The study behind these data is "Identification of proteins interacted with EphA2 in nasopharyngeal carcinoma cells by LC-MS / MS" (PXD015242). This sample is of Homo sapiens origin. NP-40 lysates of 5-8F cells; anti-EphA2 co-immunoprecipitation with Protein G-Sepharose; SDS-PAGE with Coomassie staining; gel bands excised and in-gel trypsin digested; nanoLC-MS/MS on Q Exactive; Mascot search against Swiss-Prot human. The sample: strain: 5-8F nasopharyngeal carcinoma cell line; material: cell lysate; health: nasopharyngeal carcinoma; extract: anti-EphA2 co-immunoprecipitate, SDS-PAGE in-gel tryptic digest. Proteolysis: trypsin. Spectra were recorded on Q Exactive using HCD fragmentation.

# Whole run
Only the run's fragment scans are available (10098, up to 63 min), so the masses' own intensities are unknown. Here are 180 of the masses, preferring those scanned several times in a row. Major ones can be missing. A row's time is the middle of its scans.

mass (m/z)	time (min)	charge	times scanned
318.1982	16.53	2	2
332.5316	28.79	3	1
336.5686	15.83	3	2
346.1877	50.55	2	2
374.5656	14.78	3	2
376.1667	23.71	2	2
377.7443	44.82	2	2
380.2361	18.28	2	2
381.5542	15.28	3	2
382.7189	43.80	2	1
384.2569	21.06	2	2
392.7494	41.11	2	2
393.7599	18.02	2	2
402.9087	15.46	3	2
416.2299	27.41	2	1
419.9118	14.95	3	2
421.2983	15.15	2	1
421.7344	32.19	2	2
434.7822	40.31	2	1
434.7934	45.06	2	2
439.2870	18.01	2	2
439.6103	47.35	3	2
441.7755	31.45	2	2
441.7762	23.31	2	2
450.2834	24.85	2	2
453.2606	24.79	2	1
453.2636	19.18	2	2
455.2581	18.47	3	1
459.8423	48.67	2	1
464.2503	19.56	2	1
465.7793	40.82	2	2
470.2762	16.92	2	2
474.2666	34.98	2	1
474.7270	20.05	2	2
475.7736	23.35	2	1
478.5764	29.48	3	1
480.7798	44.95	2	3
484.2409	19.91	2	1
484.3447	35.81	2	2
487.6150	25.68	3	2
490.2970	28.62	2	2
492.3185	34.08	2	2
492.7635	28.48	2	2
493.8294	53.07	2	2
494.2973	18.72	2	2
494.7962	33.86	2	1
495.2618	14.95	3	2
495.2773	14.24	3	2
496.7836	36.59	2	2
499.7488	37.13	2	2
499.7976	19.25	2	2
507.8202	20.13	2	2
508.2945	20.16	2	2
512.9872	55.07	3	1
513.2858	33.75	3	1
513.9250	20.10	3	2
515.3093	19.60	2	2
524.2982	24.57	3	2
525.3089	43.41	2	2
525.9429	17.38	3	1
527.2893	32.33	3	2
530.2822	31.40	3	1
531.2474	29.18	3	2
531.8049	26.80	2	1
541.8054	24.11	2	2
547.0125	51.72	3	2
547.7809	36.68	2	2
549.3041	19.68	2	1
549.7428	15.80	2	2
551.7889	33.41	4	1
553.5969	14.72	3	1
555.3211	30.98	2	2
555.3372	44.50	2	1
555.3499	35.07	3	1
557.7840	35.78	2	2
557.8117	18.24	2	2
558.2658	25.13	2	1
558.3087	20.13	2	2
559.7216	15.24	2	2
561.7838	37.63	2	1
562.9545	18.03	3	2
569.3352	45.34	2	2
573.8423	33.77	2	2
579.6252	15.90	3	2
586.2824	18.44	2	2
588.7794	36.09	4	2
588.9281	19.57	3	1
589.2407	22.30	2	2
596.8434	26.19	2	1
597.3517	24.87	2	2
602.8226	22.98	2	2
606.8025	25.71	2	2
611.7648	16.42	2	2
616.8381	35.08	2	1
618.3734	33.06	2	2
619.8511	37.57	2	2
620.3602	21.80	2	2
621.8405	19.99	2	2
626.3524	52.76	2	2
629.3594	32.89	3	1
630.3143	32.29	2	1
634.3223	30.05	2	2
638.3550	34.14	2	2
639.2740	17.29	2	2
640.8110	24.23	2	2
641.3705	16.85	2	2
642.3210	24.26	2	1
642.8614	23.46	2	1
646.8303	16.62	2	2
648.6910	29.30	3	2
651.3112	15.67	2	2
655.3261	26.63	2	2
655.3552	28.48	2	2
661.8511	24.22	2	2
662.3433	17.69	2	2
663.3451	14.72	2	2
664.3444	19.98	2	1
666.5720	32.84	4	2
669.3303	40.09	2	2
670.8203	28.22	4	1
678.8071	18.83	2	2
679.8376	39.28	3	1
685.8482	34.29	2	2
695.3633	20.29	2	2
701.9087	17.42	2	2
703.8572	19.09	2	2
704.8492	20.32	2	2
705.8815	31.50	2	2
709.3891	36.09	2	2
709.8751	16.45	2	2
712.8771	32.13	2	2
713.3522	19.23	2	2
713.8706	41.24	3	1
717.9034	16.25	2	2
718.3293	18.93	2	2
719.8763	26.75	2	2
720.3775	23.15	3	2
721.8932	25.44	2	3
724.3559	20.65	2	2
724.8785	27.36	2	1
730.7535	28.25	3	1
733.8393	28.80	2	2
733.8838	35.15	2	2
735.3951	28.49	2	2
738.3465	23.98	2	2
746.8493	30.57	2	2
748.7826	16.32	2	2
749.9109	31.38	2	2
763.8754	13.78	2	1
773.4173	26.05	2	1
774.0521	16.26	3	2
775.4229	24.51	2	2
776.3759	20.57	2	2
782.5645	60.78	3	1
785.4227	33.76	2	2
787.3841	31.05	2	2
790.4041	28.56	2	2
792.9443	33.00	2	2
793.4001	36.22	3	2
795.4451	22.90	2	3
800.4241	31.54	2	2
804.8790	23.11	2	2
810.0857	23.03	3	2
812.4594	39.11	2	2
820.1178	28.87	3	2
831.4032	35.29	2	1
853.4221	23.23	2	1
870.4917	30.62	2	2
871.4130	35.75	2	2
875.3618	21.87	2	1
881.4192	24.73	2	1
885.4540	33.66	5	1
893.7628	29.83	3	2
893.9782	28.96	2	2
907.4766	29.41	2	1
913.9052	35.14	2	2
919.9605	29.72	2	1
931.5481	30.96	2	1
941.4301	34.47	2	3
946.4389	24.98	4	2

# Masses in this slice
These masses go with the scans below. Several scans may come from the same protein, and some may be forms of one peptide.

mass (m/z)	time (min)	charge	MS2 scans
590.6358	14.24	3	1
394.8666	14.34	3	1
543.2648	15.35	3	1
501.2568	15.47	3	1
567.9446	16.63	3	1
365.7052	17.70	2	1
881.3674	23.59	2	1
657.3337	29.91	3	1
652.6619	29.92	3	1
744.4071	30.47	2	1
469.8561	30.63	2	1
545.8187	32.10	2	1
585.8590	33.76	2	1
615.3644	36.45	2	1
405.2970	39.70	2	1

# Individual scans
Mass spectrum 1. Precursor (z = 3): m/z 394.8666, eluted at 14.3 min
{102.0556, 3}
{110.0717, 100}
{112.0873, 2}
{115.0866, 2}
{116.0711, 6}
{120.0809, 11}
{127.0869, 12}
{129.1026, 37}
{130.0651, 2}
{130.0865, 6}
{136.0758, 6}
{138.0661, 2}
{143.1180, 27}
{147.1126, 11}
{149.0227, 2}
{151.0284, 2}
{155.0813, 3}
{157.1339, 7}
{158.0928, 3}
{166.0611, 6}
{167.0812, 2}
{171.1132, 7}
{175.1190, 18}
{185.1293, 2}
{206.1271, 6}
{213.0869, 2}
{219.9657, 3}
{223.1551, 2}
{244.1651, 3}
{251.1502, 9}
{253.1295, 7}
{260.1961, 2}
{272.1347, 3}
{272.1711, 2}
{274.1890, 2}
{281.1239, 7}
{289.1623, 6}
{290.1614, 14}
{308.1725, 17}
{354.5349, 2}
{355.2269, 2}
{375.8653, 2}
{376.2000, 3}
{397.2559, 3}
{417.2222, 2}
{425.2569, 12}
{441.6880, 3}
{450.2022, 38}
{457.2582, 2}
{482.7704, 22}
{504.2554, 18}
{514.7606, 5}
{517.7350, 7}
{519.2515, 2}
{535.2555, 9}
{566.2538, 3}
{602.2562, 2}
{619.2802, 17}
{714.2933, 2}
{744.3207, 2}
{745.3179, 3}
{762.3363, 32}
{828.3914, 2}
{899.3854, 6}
Labelled peaks: [(110.0717, "immonium H"), (112.0873, "immonium R-17"), (143.1180, "a2"), (158.0928, "y1-17"), (171.1132, "b2"), (175.1190, "y1"), (223.1551, "IH-28 internal"), (251.1502, "IH internal"), (253.1295, "HE[+14.0157]-28 internal"), (272.1347, "y2-17"), (281.1239, "HE[+14.0157] internal"), (289.1623, "y2"), (308.1725, "GIH internal"), (417.2222, "y3"), (441.6880, "y7-17^2"), (450.2022, "y7^2"), (504.2554, "y4"), (535.2555, "y9^2"), (602.2562, "y5-17"), (619.2802, "y5"), (744.3207, "y6-18"), (745.3179, "y6-17"), (762.3363, "y6")]
Potential peptides: {"LGIHE[+14.0157]DSQNR": "90%"}
From: Heat shock protein HSP 90-alpha (HSP90AA1, P07900)

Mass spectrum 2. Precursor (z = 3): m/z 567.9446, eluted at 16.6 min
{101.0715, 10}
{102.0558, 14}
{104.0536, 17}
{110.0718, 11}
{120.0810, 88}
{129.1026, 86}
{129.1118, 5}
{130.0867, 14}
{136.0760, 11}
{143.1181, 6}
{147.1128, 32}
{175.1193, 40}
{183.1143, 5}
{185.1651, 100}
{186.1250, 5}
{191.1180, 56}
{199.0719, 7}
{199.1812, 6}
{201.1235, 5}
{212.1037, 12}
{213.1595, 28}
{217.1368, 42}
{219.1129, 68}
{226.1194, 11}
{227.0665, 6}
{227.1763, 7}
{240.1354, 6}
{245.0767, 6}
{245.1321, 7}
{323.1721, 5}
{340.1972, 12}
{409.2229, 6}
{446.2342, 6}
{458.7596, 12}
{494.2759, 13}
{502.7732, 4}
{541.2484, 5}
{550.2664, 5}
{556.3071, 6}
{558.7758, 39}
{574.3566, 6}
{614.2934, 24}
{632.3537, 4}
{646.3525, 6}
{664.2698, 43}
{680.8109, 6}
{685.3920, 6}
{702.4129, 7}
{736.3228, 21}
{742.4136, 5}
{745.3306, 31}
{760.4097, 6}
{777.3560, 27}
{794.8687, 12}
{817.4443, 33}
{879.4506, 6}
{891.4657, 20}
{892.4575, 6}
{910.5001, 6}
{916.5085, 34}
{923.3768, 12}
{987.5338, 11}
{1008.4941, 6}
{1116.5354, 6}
Labelled peaks: [(102.0558, "immonium E"), (129.1118, "immonium R"), (175.1193, "y1"), (185.1651, "a2"), (213.1595, "b2"), (340.1972, "PNK internal"), (550.2664, "y9-17^2"), (558.7758, "y9^2"), (614.2934, "y10-18^2"), (664.2698, "y5"), (680.8109, "y11^2"), (736.3228, "y12-18^2"), (745.3306, "y12^2"), (777.3560, "y6"), (794.8687, "y13^2"), (1116.5354, "y9")]
Potential peptides: {"IVEDEPNKIC[+57.0215]E[+14.0157]ADR": "60%", "IVEDEPNKIC[+57.0215]EAD[+14.0157]R": "25%"}
Same sequence; the site is what is uncertain.
From: Exportin-2 (CSE1L, P55060)

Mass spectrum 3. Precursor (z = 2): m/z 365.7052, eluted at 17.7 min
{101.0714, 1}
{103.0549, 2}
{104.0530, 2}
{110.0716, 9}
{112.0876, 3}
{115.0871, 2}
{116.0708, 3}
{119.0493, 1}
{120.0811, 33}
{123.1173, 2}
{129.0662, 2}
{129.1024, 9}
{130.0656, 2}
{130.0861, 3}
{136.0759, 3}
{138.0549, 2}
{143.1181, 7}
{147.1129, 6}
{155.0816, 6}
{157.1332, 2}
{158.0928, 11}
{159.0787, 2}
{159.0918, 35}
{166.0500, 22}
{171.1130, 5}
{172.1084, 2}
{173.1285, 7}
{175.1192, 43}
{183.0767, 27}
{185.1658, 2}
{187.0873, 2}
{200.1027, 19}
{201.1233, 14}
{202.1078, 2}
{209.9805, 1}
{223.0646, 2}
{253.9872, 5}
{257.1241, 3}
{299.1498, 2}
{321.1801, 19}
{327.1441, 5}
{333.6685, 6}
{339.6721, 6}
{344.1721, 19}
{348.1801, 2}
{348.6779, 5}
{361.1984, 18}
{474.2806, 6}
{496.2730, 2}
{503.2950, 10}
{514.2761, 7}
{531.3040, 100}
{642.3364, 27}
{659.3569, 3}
Labelled peaks: no assignments
Potential peptides: no reliable match

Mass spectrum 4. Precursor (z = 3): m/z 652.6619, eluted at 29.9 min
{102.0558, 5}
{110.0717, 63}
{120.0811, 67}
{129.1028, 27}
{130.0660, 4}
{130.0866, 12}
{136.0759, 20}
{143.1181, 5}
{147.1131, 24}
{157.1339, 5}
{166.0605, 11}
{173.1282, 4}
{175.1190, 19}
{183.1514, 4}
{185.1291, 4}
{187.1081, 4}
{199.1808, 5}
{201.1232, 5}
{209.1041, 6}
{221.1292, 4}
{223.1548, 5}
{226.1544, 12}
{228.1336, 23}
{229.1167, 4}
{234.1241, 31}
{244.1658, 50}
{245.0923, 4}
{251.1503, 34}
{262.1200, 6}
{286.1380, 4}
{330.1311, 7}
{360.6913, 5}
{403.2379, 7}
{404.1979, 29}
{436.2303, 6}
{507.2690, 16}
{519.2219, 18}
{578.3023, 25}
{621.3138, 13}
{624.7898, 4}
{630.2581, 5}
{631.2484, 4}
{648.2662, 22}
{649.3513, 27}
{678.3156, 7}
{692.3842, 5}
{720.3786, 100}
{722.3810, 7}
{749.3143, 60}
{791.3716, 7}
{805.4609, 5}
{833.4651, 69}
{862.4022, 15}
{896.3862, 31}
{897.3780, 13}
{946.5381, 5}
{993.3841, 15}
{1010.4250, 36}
Labelled peaks: [(102.0558, "immonium E"), (110.0717, "immonium H"), (120.0811, "immonium F"), (129.1028, "y1-18"), (130.0866, "y1-17"), (147.1131, "y1"), (157.1339, "AL-28 internal"), (185.1291, "AL internal"), (209.1041, "AH internal"), (226.1544, "y2-18"), (228.1336, "b2"), (234.1241, "NF-28 internal"), (244.1658, "y2"), (262.1200, "NF internal"), (360.6913, "b8^2"), (404.1979, "y3"), (436.2303, "b4"), (507.2690, "b5"), (519.2219, "y4"), (578.3023, "b6"), (630.2581, "y5-18"), (631.2484, "y5-17"), (648.2662, "y5"), (649.3513, "b7"), (692.3842, "a8"), (720.3786, "b8"), (749.3143, "y6"), (833.4651, "b9"), (896.3862, "y7"), (946.5381, "b10"), (993.3841, "y8-17"), (1010.4250, "y8")]
Potential peptides: {"VQAHAAAALINFTEDC[+57.0215]PK": "99%"}
From: Importin-5 (IPO5, O00410)

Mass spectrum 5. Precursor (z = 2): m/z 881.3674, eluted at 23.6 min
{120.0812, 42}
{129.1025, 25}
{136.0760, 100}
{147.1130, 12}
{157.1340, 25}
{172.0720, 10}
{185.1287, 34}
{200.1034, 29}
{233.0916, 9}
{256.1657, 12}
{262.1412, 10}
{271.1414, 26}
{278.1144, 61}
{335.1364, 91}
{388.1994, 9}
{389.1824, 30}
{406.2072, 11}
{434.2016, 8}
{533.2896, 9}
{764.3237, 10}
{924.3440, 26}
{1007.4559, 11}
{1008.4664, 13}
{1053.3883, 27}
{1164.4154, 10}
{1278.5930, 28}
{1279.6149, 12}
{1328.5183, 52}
Labelled peaks: [(120.0812, "immonium F"), (129.1025, "y1-18"), (136.0760, "immonium Y"), (147.1130, "y1"), (172.0720, "NG internal"), (200.1034, "QA internal"), (262.1412, "y2"), (271.1414, "NGV internal"), (278.1144, "b2"), (335.1364, "b3"), (406.2072, "a4"), (434.2016, "b4"), (764.3237, "y6"), (924.3440, "y7"), (1053.3883, "y8"), (1164.4154, "y9-17"), (1328.5183, "y10")]
Potential peptides: {"YNGVFQEC[+57.0215]C[+57.0215]QAE[+14.0157]DK": "80%"}
From: Albumin (ALB, P02769, Bos taurus), a common contaminant, if the peptide is right

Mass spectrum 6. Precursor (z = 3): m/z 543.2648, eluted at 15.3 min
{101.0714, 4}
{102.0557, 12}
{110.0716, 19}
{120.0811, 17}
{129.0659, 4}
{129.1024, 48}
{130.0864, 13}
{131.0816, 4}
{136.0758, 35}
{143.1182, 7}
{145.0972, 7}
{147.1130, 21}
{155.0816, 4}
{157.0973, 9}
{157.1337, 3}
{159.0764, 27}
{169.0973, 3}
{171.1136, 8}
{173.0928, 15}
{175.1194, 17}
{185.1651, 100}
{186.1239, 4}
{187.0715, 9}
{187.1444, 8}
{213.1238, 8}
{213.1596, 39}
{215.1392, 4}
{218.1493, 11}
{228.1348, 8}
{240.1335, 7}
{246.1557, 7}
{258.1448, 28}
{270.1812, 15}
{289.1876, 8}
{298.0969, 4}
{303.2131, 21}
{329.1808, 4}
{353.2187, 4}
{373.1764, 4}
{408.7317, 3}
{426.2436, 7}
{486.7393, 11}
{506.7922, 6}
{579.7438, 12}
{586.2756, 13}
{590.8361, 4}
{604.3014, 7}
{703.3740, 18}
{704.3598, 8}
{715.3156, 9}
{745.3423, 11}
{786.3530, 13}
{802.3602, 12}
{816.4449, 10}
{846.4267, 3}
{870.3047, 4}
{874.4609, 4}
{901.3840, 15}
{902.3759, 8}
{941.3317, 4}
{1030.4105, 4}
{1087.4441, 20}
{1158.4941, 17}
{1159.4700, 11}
Labelled peaks: [(101.0714, "AG-28 internal"), (102.0557, "immonium E"), (110.0716, "immonium H"), (129.0659, "AG internal"), (129.1024, "y1-18"), (130.0864, "y1-17"), (131.0816, "TG-28 internal"), (143.1182, "VA-28 internal"), (145.0972, "y3^2"), (147.1130, "y1"), (157.0973, "GV internal"), (159.0764, "TG internal"), (171.1136, "VA internal"), (185.1651, "a2"), (187.0715, "GE internal"), (187.1444, "LT-28 internal"), (213.1596, "b2"), (215.1392, "LT internal"), (218.1493, "y2"), (228.1348, "GVA internal"), (240.1335, "TGV-18 internal"), (258.1448, "TGV internal"), (289.1876, "y3"), (298.0969, "C[+57.0215]H internal"), (329.1808, "TGVA internal"), (353.2187, "b4-18"), (426.2436, "y4"), (579.7438, "y11^2"), (586.2756, "y5"), (715.3156, "y6"), (786.3530, "y7"), (901.3840, "y8"), (1030.4105, "y9"), (1087.4441, "y10"), (1158.4941, "y11")]
Potential peptides: {"VLTGVAGEDAEC[+57.0215]HAAK": "99%"}
From: Importin-7 (IPO7, O95373)

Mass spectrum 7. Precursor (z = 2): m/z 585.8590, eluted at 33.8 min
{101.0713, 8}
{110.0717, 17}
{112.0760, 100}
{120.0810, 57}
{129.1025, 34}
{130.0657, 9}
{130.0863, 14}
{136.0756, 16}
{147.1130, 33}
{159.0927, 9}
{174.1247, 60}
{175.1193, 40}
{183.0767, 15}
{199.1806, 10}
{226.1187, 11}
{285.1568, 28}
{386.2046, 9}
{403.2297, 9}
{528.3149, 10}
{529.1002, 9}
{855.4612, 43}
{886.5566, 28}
Labelled peaks: no assignments
Potential peptides: none found

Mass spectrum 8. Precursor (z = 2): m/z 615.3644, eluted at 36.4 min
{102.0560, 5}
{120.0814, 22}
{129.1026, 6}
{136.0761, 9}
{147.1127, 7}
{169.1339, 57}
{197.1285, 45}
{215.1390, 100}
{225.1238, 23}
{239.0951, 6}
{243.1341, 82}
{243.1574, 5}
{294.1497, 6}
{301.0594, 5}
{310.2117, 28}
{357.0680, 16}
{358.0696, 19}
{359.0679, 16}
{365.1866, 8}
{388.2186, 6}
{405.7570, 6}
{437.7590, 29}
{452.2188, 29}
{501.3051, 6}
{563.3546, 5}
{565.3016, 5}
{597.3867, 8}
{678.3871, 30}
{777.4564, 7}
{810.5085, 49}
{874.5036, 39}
Labelled peaks: [(102.0560, "a1"), (129.1026, "y1-18"), (147.1127, "y1"), (169.1339, "PV-28 internal"), (197.1285, "PV internal"), (215.1390, "a2"), (225.1238, "b2-18"), (243.1341, "b2"), (294.1497, "y2"), (310.2117, "LPV internal"), (365.1866, "y3"), (388.2186, "y4-64"), (405.7570, "y8-64^2"), (437.7590, "y8^2"), (452.2188, "y4"), (501.3051, "y5-64"), (565.3016, "y5"), (678.3871, "y6"), (777.4564, "y7"), (810.5085, "y8-64"), (874.5036, "y8")]
Potential peptides: {"ELLPVLISAM[+15.9949]K": "99%"}
From: Vinculin (VCL, P18206)

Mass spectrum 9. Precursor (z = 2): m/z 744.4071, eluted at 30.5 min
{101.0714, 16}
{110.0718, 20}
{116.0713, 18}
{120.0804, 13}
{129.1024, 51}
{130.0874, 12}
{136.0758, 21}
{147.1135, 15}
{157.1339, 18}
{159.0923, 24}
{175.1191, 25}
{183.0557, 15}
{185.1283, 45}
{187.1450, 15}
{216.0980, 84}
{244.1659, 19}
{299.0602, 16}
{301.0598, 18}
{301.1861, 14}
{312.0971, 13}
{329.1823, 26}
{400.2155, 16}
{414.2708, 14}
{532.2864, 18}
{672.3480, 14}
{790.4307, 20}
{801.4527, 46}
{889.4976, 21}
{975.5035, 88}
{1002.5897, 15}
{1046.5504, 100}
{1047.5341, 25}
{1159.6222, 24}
Labelled peaks: [(157.1339, "AL-28 internal"), (175.1191, "y1"), (185.1283, "AL internal"), (216.0980, "b3"), (301.1861, "a4"), (329.1823, "b4"), (532.2864, "y5"), (801.4527, "y8"), (975.5035, "y9"), (1046.5504, "y10"), (1159.6222, "y11")]
Potential peptides: {"SGALLAC[+71.0371]GIVNSGVR": "90%"}
From: 26S proteasome non-ATPase regulatory subunit 2 (PSMD2, Q13200)

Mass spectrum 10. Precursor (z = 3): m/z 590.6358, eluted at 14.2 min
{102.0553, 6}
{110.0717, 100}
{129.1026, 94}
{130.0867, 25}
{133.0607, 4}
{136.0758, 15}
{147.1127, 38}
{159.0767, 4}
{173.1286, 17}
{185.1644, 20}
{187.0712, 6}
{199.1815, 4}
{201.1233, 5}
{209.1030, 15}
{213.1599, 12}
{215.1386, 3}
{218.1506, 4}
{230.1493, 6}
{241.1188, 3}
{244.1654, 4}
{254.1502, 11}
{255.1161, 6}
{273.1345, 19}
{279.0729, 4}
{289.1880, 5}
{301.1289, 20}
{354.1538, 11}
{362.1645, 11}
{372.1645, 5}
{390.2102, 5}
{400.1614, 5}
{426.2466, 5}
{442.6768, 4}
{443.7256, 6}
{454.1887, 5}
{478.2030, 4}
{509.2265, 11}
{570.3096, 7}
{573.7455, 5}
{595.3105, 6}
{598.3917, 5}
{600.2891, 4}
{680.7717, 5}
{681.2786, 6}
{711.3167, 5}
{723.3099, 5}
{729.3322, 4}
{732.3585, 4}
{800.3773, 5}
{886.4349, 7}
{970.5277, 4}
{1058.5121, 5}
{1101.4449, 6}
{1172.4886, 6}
Relative to scan 6, the neutral mass is about 142.11 Da heavier. The peaks in common include scan 6's y1, y2, y3 and y4.
Labelled peaks: [(102.0553, "immonium E"), (110.0717, "immonium H"), (129.1026, "y1-18"), (130.0867, "y1-17"), (147.1127, "y1"), (201.1233, "y2-17"), (218.1506, "y2"), (289.1880, "y3"), (426.2466, "y4"), (454.1887, "C[+71.0371]HAA internal"), (598.3917, "b6"), (600.2891, "y5"), (711.3167, "y6-18"), (729.3322, "y6"), (732.3585, "b14-18^2"), (800.3773, "y7"), (970.5277, "b10"), (1101.4449, "y10"), (1172.4886, "y11")]
Potential peptides: {"KVLTGVAGEDAEC[+71.0371]HAAK": "90%"}
From: Importin-7 (IPO7, O95373)

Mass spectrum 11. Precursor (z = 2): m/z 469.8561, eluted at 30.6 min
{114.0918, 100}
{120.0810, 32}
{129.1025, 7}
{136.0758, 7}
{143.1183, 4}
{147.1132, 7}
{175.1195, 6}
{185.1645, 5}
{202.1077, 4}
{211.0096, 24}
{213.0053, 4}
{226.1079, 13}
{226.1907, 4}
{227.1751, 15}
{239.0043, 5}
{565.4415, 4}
Labelled peaks: [(129.1025, "y1-18"), (147.1132, "y1"), (227.1751, "b2")]
Potential peptides: {"LLLLLLLK": "20%", "LILLLLLK": "20%", "LILILLIK": "20%", "ILLLLLIK": "20%"}
Mass alone cannot separate the I and L versions.
From: Natural killer cell receptor 2B4 (CD244, Q9BZW8) (or a close relative)

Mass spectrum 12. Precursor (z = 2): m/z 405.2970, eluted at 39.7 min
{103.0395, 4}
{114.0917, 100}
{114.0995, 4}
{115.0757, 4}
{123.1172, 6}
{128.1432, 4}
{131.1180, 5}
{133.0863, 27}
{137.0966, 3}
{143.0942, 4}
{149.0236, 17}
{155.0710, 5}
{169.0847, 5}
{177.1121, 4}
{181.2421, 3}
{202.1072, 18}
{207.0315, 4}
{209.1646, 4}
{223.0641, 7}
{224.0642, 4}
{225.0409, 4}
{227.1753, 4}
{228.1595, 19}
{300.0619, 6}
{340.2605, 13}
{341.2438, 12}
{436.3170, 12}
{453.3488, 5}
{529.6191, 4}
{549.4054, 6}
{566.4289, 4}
Labelled peaks: [(209.1646, "b2-18"), (227.1753, "b2"), (340.2605, "b3"), (453.3488, "b4"), (566.4289, "b5")]
Potential peptides: {"ILLLIPK": "90%"}
From: Interleukin-23 receptor (IL23R, Q5VWK5)

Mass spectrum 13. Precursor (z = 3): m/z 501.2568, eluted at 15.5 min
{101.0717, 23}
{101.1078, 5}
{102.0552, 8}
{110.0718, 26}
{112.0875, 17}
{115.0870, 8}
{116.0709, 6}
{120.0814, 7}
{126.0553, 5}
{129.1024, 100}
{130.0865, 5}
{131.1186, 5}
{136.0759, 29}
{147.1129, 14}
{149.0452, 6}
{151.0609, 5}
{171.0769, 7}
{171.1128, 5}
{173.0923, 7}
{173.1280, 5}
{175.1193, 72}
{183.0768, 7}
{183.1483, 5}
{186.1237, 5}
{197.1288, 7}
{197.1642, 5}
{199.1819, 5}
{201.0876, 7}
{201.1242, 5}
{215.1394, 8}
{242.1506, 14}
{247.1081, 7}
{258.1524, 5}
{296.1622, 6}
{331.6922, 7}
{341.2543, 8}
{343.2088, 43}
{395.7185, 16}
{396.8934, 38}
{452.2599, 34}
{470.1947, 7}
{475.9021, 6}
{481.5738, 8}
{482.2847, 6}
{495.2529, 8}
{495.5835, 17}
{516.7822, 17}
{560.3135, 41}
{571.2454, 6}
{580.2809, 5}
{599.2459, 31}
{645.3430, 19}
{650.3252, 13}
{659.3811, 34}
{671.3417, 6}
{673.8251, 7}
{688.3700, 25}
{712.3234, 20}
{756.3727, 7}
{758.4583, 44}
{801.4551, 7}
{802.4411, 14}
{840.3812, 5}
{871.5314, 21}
Labelled peaks: [(101.0717, "immonium Q"), (101.1078, "immonium K"), (102.0552, "immonium E"), (112.0875, "immonium R-17"), (129.1024, "y1-18"), (130.0865, "y1-17"), (147.1129, "y1"), (395.7185, "y6^2"), (452.2599, "y7^2"), (470.1947, "b4"), (495.2529, "precursor-18^3"), (495.5835, "precursor-17^3"), (516.7822, "y8^2"), (571.2454, "a5"), (599.2459, "b5"), (659.3811, "y5"), (712.3234, "b6")]
Potential peptides: {"[-17.0265]-QRDSEIMQQKQK": "90%"}
From: Small EDRK-rich factor 2 (SERF2, P84101)

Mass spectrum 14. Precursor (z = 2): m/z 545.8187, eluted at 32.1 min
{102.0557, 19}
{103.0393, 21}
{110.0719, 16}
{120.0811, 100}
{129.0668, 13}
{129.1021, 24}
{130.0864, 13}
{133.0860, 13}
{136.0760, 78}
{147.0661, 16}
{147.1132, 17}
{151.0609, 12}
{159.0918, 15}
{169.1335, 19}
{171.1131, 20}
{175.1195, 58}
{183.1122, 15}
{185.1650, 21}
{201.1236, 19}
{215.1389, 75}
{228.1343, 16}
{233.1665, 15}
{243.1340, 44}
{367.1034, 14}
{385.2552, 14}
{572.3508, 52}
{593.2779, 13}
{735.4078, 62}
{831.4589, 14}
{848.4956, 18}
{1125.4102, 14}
Labelled peaks: [(102.0557, "immonium E"), (136.0760, "immonium Y"), (175.1195, "y1"), (215.1389, "a2"), (243.1340, "b2"), (572.3508, "y5"), (735.4078, "y6"), (831.4589, "y7-17"), (848.4956, "y7")]
Potential peptides: {"LEIYKPTAR": "98%"}
From: Isthmin-1 (ISM1, B1AKI9)

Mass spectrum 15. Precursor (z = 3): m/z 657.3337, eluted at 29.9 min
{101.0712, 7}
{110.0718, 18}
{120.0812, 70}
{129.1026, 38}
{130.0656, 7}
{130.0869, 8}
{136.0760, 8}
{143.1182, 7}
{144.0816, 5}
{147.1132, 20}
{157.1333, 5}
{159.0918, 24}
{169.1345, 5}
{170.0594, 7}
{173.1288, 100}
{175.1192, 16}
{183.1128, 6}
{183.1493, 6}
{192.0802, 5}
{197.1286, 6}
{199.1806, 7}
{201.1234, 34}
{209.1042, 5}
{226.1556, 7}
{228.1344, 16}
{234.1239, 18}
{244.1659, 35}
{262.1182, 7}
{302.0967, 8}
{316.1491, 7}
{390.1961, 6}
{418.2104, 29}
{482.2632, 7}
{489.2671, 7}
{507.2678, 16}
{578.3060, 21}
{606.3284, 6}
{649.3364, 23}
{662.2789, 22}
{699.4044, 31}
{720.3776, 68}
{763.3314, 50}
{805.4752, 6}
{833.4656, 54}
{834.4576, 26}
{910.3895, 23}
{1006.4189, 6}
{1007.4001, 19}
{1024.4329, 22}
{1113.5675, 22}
Relative to scan 4, the neutral mass is about 14.02 Da heavier. Recurring here: scan 4's b2, b5, b6, b7, b8, b9, y1 and y2. Moved by the same mass: scan 4's y3 to 418.2104, y5 to 662.2789, y6 to 763.3314, y7 to 910.3895, y8 to 1024.4329.
Labelled peaks: [(101.0712, "immonium Q"), (110.0718, "immonium H"), (120.0812, "immonium F"), (129.1026, "y1-18"), (130.0869, "y1-17"), (147.1132, "y1"), (209.1042, "AH internal"), (226.1556, "y2-18"), (228.1344, "b2"), (234.1239, "NF-28 internal"), (244.1659, "y2"), (262.1182, "NF internal"), (418.2104, "y3"), (507.2678, "b5"), (578.3060, "b6"), (649.3364, "b7"), (662.2789, "y5"), (720.3776, "b8"), (763.3314, "y6"), (833.4656, "b9"), (910.3895, "y7"), (1006.4189, "y8-18"), (1007.4001, "y8-17"), (1024.4329, "y8")]
Potential peptides: {"VQAHAAAALINFTEDC[+71.0371]PK": "90%"}
From: Importin-5 (IPO5, O00410)

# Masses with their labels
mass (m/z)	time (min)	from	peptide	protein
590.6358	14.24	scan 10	KVLTGVAGEDAEC[+71.0371]HAAK	IPO7
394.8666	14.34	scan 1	LGIHE[+14.0157]DSQNR	HSP90AA1
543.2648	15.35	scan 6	VLTGVAGEDAEC[+57.0215]HAAK	IPO7
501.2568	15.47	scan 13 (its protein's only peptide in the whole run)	[-17.0265]-QRDSEIMQQKQK	SERF2 (rests on one peptide)
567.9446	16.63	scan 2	IVEDEPNKIC[+57.0215]E[+14.0157]ADR (site uncertain)	CSE1L
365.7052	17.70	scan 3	unassigned	-
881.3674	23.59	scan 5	YNGVFQEC[+57.0215]C[+57.0215]QAE[+14.0157]DK (uncertain)	ALB of Bos taurus, a contaminant, if the peptide is right
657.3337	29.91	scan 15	VQAHAAAALINFTEDC[+71.0371]PK	IPO5
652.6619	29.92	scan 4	VQAHAAAALINFTEDC[+57.0215]PK	IPO5
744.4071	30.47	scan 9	SGALLAC[+71.0371]GIVNSGVR	PSMD2
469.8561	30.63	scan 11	LLLLLLLK (I or L uncertain)	CD244 (or a close relative)
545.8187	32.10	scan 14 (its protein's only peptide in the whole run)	LEIYKPTAR	ISM1 (rests on one peptide)
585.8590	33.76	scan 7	unassigned	-
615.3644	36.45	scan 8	ELLPVLISAM[+15.9949]K	VCL
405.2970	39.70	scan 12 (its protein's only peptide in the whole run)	ILLLIPK	IL23R (rests on one peptide)

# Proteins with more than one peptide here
- Scans 6 and 10: 2 peptides of Importin-7 (IPO7, O95373). These scans cover residues 724-740 of its 1038 residues.